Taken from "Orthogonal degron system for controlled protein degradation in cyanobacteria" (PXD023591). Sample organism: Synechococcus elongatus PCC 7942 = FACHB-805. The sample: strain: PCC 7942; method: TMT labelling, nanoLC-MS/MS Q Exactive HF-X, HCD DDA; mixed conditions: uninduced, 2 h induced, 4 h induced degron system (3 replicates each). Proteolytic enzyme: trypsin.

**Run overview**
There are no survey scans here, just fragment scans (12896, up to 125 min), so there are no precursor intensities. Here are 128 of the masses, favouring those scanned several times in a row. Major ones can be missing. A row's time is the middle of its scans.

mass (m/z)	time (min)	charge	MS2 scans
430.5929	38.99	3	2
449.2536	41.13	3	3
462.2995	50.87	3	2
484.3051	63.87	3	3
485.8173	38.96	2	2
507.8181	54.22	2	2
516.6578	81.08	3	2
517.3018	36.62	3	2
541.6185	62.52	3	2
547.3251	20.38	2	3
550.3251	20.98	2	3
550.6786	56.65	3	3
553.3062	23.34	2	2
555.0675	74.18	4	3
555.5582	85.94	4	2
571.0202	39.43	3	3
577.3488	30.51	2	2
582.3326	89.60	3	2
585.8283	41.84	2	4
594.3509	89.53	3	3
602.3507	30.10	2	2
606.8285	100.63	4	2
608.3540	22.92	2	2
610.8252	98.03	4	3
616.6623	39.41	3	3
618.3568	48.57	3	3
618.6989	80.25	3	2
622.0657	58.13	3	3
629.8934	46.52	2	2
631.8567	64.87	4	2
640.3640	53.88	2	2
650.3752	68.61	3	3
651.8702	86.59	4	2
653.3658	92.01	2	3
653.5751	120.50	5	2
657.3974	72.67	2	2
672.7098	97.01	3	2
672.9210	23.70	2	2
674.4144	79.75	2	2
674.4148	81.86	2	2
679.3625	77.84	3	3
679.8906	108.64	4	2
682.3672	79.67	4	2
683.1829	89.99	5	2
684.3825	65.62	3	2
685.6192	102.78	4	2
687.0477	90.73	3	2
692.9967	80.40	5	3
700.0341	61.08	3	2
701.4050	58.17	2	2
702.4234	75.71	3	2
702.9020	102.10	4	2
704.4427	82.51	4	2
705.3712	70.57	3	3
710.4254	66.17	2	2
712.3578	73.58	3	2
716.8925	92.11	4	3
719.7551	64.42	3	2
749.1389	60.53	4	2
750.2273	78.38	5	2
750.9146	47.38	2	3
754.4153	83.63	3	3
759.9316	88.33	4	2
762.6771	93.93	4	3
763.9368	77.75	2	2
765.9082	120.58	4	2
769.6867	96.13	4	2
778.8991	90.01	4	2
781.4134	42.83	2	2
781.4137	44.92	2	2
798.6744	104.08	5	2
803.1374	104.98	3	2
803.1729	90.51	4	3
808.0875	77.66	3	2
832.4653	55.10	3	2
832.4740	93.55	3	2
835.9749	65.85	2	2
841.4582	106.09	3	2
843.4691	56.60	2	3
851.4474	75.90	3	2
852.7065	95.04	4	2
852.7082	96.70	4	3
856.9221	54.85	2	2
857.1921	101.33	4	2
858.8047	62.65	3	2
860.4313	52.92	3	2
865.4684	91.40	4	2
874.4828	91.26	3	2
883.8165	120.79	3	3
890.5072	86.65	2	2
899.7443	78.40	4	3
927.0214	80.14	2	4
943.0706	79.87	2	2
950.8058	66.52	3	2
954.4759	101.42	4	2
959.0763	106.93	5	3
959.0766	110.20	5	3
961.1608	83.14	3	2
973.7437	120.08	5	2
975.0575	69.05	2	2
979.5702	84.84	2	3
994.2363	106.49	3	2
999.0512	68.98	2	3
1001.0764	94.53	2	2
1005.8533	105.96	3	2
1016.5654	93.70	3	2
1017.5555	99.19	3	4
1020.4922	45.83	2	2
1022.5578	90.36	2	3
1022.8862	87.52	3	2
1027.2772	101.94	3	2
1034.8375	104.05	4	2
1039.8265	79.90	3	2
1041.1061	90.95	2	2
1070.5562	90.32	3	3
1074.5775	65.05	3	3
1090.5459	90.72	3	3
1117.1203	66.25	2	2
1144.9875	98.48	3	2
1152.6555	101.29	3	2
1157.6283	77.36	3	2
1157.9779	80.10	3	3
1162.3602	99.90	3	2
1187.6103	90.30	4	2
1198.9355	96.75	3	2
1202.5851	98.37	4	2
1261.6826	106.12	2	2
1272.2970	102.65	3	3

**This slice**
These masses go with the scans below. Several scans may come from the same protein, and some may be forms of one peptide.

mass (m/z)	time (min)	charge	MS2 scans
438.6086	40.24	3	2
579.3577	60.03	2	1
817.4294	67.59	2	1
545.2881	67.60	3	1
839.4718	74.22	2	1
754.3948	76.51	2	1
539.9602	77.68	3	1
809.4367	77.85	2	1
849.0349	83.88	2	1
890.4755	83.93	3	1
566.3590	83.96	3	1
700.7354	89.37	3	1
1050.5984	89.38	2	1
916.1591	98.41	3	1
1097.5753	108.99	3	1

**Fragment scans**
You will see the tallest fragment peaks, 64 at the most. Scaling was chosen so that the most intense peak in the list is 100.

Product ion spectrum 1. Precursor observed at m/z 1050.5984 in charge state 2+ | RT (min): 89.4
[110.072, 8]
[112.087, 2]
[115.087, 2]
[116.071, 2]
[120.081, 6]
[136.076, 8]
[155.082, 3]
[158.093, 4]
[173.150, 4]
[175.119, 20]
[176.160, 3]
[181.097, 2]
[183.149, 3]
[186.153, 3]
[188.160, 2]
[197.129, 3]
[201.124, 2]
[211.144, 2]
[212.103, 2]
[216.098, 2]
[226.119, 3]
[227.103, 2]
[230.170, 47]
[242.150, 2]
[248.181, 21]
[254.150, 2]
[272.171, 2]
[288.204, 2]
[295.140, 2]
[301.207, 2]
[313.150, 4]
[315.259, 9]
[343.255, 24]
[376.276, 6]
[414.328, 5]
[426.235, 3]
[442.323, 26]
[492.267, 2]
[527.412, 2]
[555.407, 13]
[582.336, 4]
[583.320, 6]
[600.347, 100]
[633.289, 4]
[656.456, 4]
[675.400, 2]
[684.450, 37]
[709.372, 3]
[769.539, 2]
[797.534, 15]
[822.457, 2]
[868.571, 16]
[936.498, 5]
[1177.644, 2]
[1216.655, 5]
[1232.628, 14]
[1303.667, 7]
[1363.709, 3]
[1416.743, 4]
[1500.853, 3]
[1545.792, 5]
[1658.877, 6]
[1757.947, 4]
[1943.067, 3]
Sequence: (+229.16)-LVIEIAPGYTVDPSQLR (firm)
Protein: N-acetylmuramoyl-L-alanine amidase (Synpcc7942_2360, Q31KM9)
Peak annotations: y1 175.119 | y2 288.204 | y5 600.347 | y11 1232.628 | y12 1303.667 | y13 1416.743 | y14 1545.792 | y15 1658.877 | y16 1757.947 | b1 343.255 | b2 442.323 | b3 555.407 | b4 684.450 | b5 797.534 | b6 868.571 | b12 1500.853 | y1-NH3 158.093 | y5-H2O 582.336 | y5-NH3 583.320 | a1 315.259 | a2 414.328 | a3 527.412 | a4 656.456 | a5 769.539 | PG internal 155.082 | TV internal 201.124 | SQ internal 216.098 | APG internal 226.119 | QL internal 242.150 | PSQ-H2O internal 295.140 | PSQ internal 313.150 | PSQL internal 426.235 | PGYTVD internal 633.289 | imm. R-NH3 112.087 | imm. Y 136.076 | intact tag 230.170

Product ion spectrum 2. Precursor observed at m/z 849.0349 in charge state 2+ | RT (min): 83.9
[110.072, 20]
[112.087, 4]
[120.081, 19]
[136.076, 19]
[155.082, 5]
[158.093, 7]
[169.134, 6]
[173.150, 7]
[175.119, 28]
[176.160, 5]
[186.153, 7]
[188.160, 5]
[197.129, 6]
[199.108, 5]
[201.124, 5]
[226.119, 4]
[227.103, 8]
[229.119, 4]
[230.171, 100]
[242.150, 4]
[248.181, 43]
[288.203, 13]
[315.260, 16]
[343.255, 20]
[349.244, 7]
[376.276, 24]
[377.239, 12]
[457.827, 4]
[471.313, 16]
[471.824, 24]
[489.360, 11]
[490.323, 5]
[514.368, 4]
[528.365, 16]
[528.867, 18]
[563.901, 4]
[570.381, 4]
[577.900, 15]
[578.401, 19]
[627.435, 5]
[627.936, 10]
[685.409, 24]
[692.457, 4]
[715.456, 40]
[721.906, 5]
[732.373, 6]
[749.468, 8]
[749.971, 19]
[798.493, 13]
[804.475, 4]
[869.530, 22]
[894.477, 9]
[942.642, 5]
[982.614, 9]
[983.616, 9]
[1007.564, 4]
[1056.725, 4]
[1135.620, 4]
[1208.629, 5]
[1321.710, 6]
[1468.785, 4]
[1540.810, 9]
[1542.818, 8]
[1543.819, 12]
Sequence: (+229.16)-IQVDLAIPELK(+229.16) (firm)
Protein: DUF1995 domain-containing protein (Synpcc7942_1930, Q31LV9)
Peak annotations: y1 376.276 | y2 489.360 | y4 715.456 | b1 343.255 | b2 471.313 | b3 570.381 | b4 685.409 | b5 798.493 | b6 869.530 | b7 982.614 | a1 315.260 | intact tag 230.171 | b7 M+1 983.616

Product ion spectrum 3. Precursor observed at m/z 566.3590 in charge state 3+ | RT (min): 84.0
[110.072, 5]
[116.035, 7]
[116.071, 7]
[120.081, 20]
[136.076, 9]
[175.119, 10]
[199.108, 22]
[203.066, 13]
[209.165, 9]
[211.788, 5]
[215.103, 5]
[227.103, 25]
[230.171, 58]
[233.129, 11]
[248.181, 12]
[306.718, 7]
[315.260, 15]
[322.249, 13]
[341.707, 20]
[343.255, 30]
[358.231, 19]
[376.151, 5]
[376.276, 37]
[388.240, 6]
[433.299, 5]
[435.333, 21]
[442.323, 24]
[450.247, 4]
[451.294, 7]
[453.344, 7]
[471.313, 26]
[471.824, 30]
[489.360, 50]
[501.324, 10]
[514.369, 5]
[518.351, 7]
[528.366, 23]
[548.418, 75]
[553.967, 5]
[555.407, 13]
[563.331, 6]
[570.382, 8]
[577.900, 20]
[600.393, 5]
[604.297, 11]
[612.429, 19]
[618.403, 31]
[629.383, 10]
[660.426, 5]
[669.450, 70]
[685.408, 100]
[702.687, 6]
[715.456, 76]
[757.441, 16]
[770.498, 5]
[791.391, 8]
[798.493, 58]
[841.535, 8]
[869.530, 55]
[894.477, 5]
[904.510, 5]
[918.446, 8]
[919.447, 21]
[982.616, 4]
The same neutral mass as scan 2, in a different charge state and at about the same time. The peaks in common include that scan's b3, b4, b5, b6, b7, y1, y2 and y4.
Sequence: (+229.16)-IQVDLAIPELK(+229.16) (firm)
Protein: DUF1995 domain-containing protein (Synpcc7942_1930, Q31LV9)
Peak annotations: y1 376.276 | y2 489.360 | y3 618.403 | y4 715.456 | y4++ 358.231 | b1 343.255 | b2 471.313 | b3 570.382 | b4 685.408 | b5 798.493 | b6 869.530 | b7 982.616 | y3-H2O 600.393 | a1 315.260 | a5 770.498 | a6 841.535 | PE-CO internal 199.108 | VD internal 215.103 | PE internal 227.103 | intact tag 230.171

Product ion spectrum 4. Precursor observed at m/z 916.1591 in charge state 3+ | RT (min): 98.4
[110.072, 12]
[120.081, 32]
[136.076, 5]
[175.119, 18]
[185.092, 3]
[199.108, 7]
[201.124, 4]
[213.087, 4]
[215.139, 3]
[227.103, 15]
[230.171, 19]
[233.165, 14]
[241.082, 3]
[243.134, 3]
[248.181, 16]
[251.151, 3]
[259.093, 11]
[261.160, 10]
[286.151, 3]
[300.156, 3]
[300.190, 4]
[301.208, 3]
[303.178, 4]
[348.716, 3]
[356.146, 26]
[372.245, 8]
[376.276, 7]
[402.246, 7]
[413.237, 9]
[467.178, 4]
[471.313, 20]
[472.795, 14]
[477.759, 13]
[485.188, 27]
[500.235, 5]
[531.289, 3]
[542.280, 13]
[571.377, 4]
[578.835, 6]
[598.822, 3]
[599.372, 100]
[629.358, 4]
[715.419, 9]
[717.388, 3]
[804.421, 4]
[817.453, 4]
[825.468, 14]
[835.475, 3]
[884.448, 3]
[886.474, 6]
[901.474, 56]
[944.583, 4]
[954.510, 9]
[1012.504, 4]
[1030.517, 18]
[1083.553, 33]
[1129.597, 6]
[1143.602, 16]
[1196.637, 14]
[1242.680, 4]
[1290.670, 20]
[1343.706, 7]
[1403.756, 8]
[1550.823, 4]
Sequence: (+229.16)-AAVQPEEELFIFIEPSSVEVQR (firm)
Protein: DUF1995 domain-containing protein (Synpcc7942_1930, Q31LV9)
Peak annotations: y1 175.119 | y2 303.178 | y3 402.246 | y4 531.289 | y6 717.388 | y7 804.421 | y8 901.474 | y9 1030.517 | y10 1143.602 | y11 1290.670 | y12 1403.756 | y13 1550.823 | b1 301.208 | b2 372.245 | b3 471.313 | b4 599.372 | b6 825.468 | b7 954.510 | b8 1083.553 | b9 1196.637 | b10 1343.706 | y2-NH3 286.151 | y8-NH3 884.448 | y9-H2O 1012.504 | a4 571.377 | PS internal 185.092 | PE-CO internal 199.108 | EL-CO internal 215.139 | PE internal 227.103 | LF-CO internal 233.165 | EE-H2O internal 241.082 | EL internal 243.134 | EE internal 259.093 | LF internal 261.160 | PEE internal 356.146 | PEEE internal 485.188 | PSSVE internal 500.235 | imm. F 120.081 | intact tag 230.171

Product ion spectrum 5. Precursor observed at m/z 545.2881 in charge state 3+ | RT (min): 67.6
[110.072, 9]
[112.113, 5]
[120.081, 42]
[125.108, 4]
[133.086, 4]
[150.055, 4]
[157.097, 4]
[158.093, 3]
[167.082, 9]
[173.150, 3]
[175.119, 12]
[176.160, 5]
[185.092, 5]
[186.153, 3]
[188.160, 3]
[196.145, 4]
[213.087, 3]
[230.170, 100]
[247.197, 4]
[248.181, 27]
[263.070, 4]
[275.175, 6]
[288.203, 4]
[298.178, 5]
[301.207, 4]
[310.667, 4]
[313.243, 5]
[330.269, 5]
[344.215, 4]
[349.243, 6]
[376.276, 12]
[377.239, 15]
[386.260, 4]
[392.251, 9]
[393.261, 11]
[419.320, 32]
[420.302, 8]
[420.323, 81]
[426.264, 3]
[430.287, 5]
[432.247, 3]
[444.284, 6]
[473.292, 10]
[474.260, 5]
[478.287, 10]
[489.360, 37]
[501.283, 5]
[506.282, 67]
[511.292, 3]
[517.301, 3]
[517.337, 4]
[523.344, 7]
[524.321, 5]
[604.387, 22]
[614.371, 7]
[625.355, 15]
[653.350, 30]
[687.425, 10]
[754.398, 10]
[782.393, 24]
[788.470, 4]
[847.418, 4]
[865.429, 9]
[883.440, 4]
Sequence: (+229.16)-FEFETM(+15.99)DK(+229.16)L (firm)
Protein: Ribulose bisphosphate carboxylase large chain (cbbL, Q31NB3)
Peak annotations: y2 489.360 | y3 604.387 | b1 377.239 | b2 506.282 | b3 653.350 | b4 782.393 | b5 883.440 | y4-CH4SO 687.425 | y5-CH4SO 788.470 | b5-H2O 865.429 | a1 349.243 | a2 478.287 | a3 625.355 | a4 754.398 | imm. F 120.081 | intact tag 230.170

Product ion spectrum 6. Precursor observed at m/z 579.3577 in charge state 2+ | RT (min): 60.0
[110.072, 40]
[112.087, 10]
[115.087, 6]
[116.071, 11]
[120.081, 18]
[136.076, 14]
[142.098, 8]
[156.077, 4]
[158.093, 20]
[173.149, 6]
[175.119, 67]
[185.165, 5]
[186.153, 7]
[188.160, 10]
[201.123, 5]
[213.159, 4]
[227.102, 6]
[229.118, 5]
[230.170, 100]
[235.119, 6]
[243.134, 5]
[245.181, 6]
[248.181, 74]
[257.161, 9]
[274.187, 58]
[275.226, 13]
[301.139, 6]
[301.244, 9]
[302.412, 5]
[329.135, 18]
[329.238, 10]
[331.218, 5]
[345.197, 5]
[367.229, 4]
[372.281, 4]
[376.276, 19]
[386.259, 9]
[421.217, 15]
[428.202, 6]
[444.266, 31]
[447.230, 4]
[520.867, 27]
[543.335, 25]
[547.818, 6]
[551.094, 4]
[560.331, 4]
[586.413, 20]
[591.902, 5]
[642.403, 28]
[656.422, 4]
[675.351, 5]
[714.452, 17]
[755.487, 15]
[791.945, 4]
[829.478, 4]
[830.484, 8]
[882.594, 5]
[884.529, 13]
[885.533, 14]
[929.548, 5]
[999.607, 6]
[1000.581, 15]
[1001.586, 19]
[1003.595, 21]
Sequence: (+229.16)-VDVVLEVR (firm)
Protein: Ribosome biogenesis GTPase A (Synpcc7942_1114, Q31P75)
Peak annotations: y1 175.119 | y2 274.187 | y6 714.452 | y7 829.478 | b1 329.238 | b2 444.266 | b3 543.335 | b4 642.403 | b5 755.487 | b6 884.529 | y1-NH3 158.093 | y2-NH3 257.161 | a1 301.244 | imm. R-NH3 112.087 | intact tag 230.170 | b6 M+1 885.533

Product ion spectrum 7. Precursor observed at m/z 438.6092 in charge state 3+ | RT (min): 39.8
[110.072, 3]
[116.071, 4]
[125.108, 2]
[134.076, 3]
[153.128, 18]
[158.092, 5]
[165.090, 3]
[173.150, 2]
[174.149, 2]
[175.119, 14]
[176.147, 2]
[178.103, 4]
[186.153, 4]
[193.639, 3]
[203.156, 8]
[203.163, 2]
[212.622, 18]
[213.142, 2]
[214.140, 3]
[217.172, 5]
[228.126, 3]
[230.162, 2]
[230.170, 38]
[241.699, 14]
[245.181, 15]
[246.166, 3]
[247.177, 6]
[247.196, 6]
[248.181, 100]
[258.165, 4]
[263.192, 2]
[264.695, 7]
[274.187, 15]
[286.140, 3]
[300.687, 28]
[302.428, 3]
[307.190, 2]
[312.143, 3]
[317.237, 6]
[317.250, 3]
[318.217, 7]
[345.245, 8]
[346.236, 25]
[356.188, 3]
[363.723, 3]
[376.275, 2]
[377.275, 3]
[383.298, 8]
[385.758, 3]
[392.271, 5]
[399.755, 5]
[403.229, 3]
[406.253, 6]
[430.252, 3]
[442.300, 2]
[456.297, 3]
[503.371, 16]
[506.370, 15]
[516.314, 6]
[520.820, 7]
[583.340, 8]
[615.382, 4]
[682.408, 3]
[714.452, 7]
Against scan 6, the neutral mass is about 156.10 Da heavier. The peaks in common include scan 6's y1, y2 and y6.
Sequence: (+229.16)-RVDVVLEVR (firm)
Protein: Ribosome biogenesis GTPase A (Synpcc7942_1114, Q31P75)
Peak annotations: y1 175.119 | y2 274.187 | y3 403.229 | y4 516.314 | y5 615.382 | y6 714.452 | b1++ 193.639 | b3++ 300.687 | b5++ 399.755 | b6++ 456.297 | b7++ 520.820 | y1-NH3 158.092 | b3-NH3 583.340 | b4-NH3 682.408 | intact tag 230.170

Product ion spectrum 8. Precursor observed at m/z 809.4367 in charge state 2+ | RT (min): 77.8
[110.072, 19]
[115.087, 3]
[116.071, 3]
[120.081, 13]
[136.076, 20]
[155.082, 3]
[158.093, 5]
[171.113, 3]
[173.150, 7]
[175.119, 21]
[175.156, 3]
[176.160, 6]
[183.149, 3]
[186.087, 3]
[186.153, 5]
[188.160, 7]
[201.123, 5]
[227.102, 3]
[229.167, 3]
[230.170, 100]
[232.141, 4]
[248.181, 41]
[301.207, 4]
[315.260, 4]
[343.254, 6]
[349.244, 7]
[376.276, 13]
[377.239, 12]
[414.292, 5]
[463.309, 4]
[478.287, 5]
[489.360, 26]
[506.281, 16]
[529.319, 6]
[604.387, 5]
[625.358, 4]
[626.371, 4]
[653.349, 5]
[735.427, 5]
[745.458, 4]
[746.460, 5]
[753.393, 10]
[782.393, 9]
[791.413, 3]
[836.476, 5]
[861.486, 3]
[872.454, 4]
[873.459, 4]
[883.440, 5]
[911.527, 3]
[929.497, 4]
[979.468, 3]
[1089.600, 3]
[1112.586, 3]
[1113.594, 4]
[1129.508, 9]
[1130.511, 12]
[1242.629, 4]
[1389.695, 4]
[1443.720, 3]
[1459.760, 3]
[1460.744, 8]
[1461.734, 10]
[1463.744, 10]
Compared with scan 5, this peptide measures about 15.98 Da lighter. Shared peaks include scan 5's b1, b2, b3, b4, b5, y2 and y3.
Sequence: (+229.16)-FEFETMDK(+229.16)L (firm)
Protein: Ribulose bisphosphate carboxylase large chain (cbbL, Q31NB3)
Peak annotations: y2 489.360 | y3 604.387 | y4 735.427 | y5 836.476 | y7 1112.586 | b1 377.239 | b2 506.281 | b3 653.349 | b4 782.393 | b5 883.440 | b7 1129.508 | a1 349.244 | a2 478.287 | a3 625.358 | imm. F 120.081 | intact tag 230.170 | y7 M+1 1113.594 | b7 M+1 1130.511

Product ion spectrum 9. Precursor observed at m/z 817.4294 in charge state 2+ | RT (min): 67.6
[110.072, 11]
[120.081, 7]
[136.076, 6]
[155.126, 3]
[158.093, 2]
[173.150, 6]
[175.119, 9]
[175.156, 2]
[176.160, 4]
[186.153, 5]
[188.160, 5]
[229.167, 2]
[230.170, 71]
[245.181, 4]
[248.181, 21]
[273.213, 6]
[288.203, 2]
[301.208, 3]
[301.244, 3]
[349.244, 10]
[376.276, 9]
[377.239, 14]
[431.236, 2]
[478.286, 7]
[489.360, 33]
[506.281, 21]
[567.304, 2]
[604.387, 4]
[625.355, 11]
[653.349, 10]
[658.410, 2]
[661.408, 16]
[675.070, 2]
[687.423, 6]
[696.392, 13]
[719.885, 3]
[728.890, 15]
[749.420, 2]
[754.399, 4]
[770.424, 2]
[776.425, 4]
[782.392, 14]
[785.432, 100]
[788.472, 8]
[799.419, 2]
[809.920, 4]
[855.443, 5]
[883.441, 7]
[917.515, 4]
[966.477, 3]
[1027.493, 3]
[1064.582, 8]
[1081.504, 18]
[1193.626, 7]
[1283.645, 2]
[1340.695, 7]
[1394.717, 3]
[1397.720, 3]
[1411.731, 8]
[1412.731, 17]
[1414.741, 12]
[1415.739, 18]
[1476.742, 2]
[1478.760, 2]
The same neutral mass as scan 5, in a different charge state and at about the same time. Recurring here: scan 5's b1, b2, b3, b4, b5, y2 and y3.
Sequence: (+229.16)-FEFETM(+15.99)DK(+229.16)L (firm)
Protein: Ribulose bisphosphate carboxylase large chain (cbbL, Q31NB3)
Peak annotations: y2 489.360 | y3 604.387 | b1 377.239 | b2 506.281 | b3 653.349 | b4 782.392 | b5 883.441 | y4-CH4SO 687.423 | y5-CH4SO 788.472 | y6-CH4SO 917.515 | y7-CH4SO 1064.582 | y8-CH4SO 1193.626 | b6-CH4SO 966.477 | b7-CH4SO 1081.504 | a1 349.244 | a2 478.286 | a3 625.355 | a4 754.399 | a5 855.443 | prec-CH4SO++ 785.432 | imm. F 120.081 | intact tag 230.170

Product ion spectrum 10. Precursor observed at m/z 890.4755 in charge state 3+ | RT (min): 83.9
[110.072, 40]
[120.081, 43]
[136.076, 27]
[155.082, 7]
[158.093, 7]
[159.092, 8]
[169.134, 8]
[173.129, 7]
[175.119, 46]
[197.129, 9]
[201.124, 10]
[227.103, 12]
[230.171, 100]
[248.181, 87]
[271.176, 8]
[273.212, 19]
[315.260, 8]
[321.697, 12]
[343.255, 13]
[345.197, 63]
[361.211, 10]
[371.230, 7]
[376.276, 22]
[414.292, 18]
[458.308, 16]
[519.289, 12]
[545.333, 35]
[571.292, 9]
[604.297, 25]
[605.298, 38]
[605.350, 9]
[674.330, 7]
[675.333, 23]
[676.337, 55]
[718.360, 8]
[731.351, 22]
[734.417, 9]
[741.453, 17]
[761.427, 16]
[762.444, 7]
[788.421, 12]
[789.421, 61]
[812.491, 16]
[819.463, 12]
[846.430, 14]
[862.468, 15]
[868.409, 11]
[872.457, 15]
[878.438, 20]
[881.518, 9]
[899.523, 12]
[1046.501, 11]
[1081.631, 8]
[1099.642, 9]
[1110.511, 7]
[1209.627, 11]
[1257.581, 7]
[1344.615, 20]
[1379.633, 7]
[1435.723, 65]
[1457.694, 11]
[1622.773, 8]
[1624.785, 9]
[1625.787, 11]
Sequence: (+229.16)-IAMPVASLSILSFNQHGPC(+57.02)LER (firm)
Protein: Phosphoglycerate mutase (Synpcc7942_2078, Q31LG1)
Peak annotations: y1 175.119 | y5 674.330 | y6 731.351 | y7 868.409 | y9 1110.511 | y10 1257.581 | y11 1344.615 | y12 1457.694 | b1 343.255 | b2 414.292 | b3 545.333 | b5 741.453 | b6 812.491 | b7 899.523 | b9 1099.642 | y1-NH3 158.093 | b7-H2O 881.518 | b9-H2O 1081.631 | a1 315.260 | VASL internal 371.230 | imm. H 110.072 | imm. F 120.081 | intact tag 230.171

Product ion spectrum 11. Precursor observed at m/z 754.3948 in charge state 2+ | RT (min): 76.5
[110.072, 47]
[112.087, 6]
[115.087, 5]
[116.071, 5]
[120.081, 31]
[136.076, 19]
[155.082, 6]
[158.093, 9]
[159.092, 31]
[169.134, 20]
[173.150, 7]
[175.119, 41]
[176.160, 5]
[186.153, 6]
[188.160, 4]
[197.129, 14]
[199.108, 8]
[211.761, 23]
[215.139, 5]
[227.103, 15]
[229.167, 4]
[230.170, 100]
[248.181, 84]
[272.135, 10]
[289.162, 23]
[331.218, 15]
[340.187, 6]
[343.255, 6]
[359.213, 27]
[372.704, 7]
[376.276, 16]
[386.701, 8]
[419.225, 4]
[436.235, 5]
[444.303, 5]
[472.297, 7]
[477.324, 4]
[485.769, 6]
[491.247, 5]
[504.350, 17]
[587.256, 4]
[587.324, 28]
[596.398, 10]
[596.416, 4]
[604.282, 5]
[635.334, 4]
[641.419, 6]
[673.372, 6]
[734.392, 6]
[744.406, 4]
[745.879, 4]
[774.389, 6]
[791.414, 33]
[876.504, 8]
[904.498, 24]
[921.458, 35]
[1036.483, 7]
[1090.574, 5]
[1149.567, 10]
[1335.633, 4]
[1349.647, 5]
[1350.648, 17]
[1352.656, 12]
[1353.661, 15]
Sequence: (+229.16)-EIDFGIWENR (firm)
Protein: Phosphoglycerate mutase (Synpcc7942_2078, Q31LG1)
Peak annotations: y1 175.119 | y2 289.162 | y4 604.282 | y6 774.389 | y7 921.458 | y8 1036.483 | y9 1149.567 | b1 359.213 | b2 472.297 | b3 587.324 | b4 734.392 | b5 791.414 | b6 904.498 | b7 1090.574 | y1-NH3 158.093 | y2-NH3 272.135 | y4-NH3 587.256 | a1 331.218 | a2 444.303 | a6 876.504 | prec-NH3++ 745.879 | imm. R-NH3 112.087 | imm. F 120.081 | imm. W 159.092 | intact tag 230.170

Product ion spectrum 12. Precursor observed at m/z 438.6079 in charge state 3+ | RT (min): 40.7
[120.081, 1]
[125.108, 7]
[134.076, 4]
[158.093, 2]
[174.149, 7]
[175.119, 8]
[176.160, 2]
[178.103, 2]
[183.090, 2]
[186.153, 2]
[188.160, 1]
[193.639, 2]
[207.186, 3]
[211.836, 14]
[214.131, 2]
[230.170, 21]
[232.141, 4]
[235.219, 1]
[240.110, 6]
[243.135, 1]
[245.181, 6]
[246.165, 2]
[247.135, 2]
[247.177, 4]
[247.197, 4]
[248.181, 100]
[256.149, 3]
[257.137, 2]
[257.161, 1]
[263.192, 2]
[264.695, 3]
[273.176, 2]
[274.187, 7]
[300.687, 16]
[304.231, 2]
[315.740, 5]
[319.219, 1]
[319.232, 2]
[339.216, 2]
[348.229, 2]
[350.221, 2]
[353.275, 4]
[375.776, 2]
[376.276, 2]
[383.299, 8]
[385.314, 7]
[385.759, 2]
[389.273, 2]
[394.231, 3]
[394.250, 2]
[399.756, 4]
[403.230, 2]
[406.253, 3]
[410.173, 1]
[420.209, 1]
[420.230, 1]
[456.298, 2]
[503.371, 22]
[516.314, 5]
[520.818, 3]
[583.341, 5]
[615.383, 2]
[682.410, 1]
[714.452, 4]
The same precursor as scan 7. The peaks in common include scan 7's b6++, b7++, y1, y2, y3, y4, y5 and y6.
Sequence: (+229.16)-RVDVVLEVR (firm)
Protein: Ribosome biogenesis GTPase A (Synpcc7942_1114, Q31P75)
Peak annotations: y1 175.119 | y2 274.187 | y3 403.230 | y4 516.314 | y5 615.383 | y6 714.452 | b1++ 193.639 | b3++ 300.687 | b4++ 350.221 | b5++ 399.756 | b6++ 456.298 | b7++ 520.818 | y1-NH3 158.093 | y2-NH3 257.161 | b3-NH3 583.341 | b4-NH3 682.410 | intact tag 230.170

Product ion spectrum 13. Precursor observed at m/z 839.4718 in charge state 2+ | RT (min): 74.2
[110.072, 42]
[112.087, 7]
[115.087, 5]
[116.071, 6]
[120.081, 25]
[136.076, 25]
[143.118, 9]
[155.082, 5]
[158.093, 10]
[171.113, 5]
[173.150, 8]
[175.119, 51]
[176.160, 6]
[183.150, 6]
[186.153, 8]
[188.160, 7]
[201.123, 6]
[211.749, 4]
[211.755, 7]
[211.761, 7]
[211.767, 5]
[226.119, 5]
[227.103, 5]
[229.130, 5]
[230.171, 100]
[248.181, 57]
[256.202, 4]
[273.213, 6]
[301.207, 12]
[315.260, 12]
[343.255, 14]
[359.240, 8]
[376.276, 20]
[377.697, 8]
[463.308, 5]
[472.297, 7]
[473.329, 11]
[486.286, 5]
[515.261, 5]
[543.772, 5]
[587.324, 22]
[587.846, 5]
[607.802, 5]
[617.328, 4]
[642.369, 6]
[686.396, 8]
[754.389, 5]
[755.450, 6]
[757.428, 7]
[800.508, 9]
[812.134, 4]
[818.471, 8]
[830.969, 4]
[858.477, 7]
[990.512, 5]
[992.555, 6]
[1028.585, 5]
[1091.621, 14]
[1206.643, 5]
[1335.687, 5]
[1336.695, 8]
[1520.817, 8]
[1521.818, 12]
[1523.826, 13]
Sequence: (+229.16)-LEDVATIGIGYAAR (firm)
Protein: DUF1995 domain-containing protein (Synpcc7942_1930, Q31LV9)
Peak annotations: y1 175.119 | y10 992.555 | y11 1091.621 | y12 1206.643 | y13 1335.687 | b1 343.255 | b2 472.297 | b3 587.324 | b4 686.396 | b5 757.428 | b6 858.477 | b8 1028.585 | y1-NH3 158.093 | y2-NH3 229.130 | a1 315.260 | imm. R-NH3 112.087 | imm. Y 136.076 | intact tag 230.171 | y13 M+1 1336.695

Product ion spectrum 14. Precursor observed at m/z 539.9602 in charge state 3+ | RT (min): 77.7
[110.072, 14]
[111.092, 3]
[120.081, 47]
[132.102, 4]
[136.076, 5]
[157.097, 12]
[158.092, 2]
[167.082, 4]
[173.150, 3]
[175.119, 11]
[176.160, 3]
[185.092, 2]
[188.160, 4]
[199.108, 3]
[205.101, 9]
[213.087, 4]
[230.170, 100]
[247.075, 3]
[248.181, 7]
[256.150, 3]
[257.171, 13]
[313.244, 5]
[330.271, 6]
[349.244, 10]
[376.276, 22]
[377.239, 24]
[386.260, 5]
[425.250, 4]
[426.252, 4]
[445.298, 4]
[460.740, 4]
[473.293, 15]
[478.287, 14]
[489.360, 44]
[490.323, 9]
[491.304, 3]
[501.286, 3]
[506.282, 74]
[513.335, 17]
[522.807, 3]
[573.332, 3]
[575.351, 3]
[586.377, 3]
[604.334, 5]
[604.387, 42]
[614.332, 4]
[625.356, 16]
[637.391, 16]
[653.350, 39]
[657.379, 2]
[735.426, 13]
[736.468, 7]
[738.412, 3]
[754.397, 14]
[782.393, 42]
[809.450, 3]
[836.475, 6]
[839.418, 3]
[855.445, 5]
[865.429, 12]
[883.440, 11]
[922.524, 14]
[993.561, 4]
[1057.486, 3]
The same neutral mass as scan 8, at another charge and at about the same time. The peaks in common include scan 8's b2, b3, b4, b5, y2, y3, y4 and y5.
Sequence: (+229.16)-FEFETMDK(+229.16)L (firm)
Protein: Ribulose bisphosphate carboxylase large chain (cbbL, Q31NB3)
Peak annotations: y1 132.102 | y2 489.360 | y3 604.387 | y4 735.426 | y5 836.475 | b1 377.239 | b2 506.282 | b3 653.350 | b4 782.393 | b5 883.440 | y3-H2O 586.377 | b5-H2O 865.429 | a1 349.244 | a2 478.287 | a3 625.356 | a4 754.397 | a5 855.445 | MD internal 247.075 | DK(+229.16)-CO internal 445.298 | DK(+229.16) internal 473.293 | MDK(+229.16) internal 604.334 | imm. F 120.081 | intact tag 230.170

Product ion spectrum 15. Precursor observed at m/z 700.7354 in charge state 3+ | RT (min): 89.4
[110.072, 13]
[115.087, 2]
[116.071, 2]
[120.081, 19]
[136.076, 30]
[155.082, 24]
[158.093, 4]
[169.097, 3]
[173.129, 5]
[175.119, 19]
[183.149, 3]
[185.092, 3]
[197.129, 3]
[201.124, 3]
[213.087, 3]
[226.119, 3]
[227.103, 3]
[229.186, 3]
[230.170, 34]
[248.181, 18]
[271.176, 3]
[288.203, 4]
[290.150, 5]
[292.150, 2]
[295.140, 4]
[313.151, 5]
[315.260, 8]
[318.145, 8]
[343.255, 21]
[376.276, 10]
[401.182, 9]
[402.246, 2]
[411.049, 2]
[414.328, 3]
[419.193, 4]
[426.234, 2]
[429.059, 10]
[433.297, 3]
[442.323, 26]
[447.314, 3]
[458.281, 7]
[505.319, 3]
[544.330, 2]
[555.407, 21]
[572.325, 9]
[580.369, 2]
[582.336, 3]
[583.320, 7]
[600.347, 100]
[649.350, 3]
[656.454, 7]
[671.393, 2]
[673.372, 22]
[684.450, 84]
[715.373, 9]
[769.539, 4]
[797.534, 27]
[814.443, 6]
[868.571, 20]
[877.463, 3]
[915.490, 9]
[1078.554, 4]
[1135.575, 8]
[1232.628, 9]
The same neutral mass as scan 1, in a different charge state and at about the same time. Recurring here: that scan's b3, b4, b5, b6, y1, y2, y5 and y11.
Sequence: (+229.16)-LVIEIAPGYTVDPSQLR (firm)
Protein: N-acetylmuramoyl-L-alanine amidase (Synpcc7942_2360, Q31KM9)
Peak annotations: y1 175.119 | y2 288.203 | y5 600.347 | y6 715.373 | y7 814.443 | y8 915.490 | y9 1078.554 | y10 1135.575 | y11 1232.628 | b1 343.255 | b2 442.323 | b3 555.407 | b4 684.450 | b5 797.534 | b6 868.571 | y1-NH3 158.093 | y2-NH3 271.176 | y5-H2O 582.336 | y5-NH3 583.320 | a1 315.260 | a2 414.328 | a4 656.454 | a5 769.539 | PG internal 155.082 | AP internal 169.097 | TV-CO internal 173.129 | PS internal 185.092 | TV internal 201.124 | DP internal 213.087 | APG internal 226.119 | PSQ-H2O internal 295.140 | PSQ internal 313.151 | PGY internal 318.145 | PGYT internal 419.193 | PSQL internal 426.234 | imm. Y 136.076 | intact tag 230.170

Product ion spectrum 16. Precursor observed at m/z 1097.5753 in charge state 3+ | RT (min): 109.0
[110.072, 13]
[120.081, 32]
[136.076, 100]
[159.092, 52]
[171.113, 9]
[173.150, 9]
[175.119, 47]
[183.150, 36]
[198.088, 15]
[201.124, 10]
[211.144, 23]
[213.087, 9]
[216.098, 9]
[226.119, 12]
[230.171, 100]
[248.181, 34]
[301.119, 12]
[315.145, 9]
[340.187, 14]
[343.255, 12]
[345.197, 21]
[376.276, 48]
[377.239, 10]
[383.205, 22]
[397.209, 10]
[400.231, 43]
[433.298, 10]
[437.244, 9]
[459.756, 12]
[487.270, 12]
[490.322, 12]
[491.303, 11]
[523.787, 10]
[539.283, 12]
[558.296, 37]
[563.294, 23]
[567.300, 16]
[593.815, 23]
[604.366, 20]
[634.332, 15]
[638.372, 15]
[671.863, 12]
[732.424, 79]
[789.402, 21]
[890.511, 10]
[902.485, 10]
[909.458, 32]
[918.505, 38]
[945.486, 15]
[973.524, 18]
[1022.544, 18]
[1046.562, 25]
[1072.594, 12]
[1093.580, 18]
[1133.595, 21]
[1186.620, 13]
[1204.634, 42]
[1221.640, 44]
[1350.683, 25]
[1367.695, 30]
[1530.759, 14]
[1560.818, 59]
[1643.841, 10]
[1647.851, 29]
Sequence: (+229.16)-FLNQWQSAYYLSPLEGAAIFQAYPQR (good)
Protein: DUF1995 domain-containing protein (Synpcc7942_1930, Q31LV9)
Peak annotations: y1 175.119 | y3 400.231 | y4 563.294 | y5 634.332 | y7 909.458 | y8 1022.544 | y9 1093.580 | y11 1221.640 | y12 1350.683 | y14 1560.818 | y15 1647.851 | b1 377.239 | b2 490.322 | b3 604.366 | b4 732.424 | b5 918.505 | b6 1046.562 | b7 1133.595 | b8 1204.634 | b9 1367.695 | b10 1530.759 | b11 1643.841 | y3-NH3 383.205 | b8-H2O 1186.620 | a5 890.511 | PL-CO internal 183.150 | QS-H2O internal 198.088 | LS internal 201.124 | PL internal 211.144 | QS internal 216.098 | PQ internal 226.119 | QW internal 315.145 | PLE internal 340.187 | PLEG internal 397.209 | PLEGAA internal 539.283 | imm. F 120.081 | imm. Y 136.076 | imm. W 159.092 | intact tag 230.171

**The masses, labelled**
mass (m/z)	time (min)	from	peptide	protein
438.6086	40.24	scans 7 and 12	(+229.16)-RVDVVLEVR	Ribosome biogenesis GTPase A (Q31P75)
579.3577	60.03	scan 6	(+229.16)-VDVVLEVR	Ribosome biogenesis GTPase A (Q31P75)
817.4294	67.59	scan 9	(+229.16)-FEFETM(+15.99)DK(+229.16)L	cbbL
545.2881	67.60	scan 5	(+229.16)-FEFETM(+15.99)DK(+229.16)L	cbbL
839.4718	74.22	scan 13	(+229.16)-LEDVATIGIGYAAR	DUF1995 domain-containing protein (Q31LV9)
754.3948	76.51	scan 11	(+229.16)-EIDFGIWENR	Phosphoglycerate mutase (Q31LG1)
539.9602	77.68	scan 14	(+229.16)-FEFETMDK(+229.16)L	cbbL
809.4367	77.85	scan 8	(+229.16)-FEFETMDK(+229.16)L	cbbL
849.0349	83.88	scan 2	(+229.16)-IQVDLAIPELK(+229.16)	DUF1995 domain-containing protein (Q31LV9)
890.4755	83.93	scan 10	(+229.16)-IAMPVASLSILSFNQHGPC(+57.02)LER	Phosphoglycerate mutase (Q31LG1)
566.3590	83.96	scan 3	(+229.16)-IQVDLAIPELK(+229.16)	DUF1995 domain-containing protein (Q31LV9)
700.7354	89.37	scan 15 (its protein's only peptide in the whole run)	(+229.16)-LVIEIAPGYTVDPSQLR	N-acetylmuramoyl-L-alanine amidase (Q31KM9) (rests on one peptide)
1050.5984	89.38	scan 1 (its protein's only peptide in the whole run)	(+229.16)-LVIEIAPGYTVDPSQLR	N-acetylmuramoyl-L-alanine amidase (Q31KM9) (rests on one peptide)
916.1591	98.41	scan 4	(+229.16)-AAVQPEEELFIFIEPSSVEVQR	DUF1995 domain-containing protein (Q31LV9)
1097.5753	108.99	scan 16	(+229.16)-FLNQWQSAYYLSPLEGAAIFQAYPQR	DUF1995 domain-containing protein (Q31LV9)

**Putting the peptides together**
- Scans 2, 3, 4, 13 and 16: 4 peptides of DUF1995 domain-containing protein (Synpcc7942_1930, Q31LV9). These scans cover residues 30-40, 91-112, 132-145 and 151-176 of its 247 residues.
- Scans 6, 7 and 12: 2 peptides of Ribosome biogenesis GTPase A (Synpcc7942_1114, Q31P75). These scans cover residues 26-34 of its 287 residues.
- Scans 10 and 11: 2 peptides of Phosphoglycerate mutase (Synpcc7942_2078, Q31LG1). These scans cover residues 83-92 and 174-195 of its 212 residues.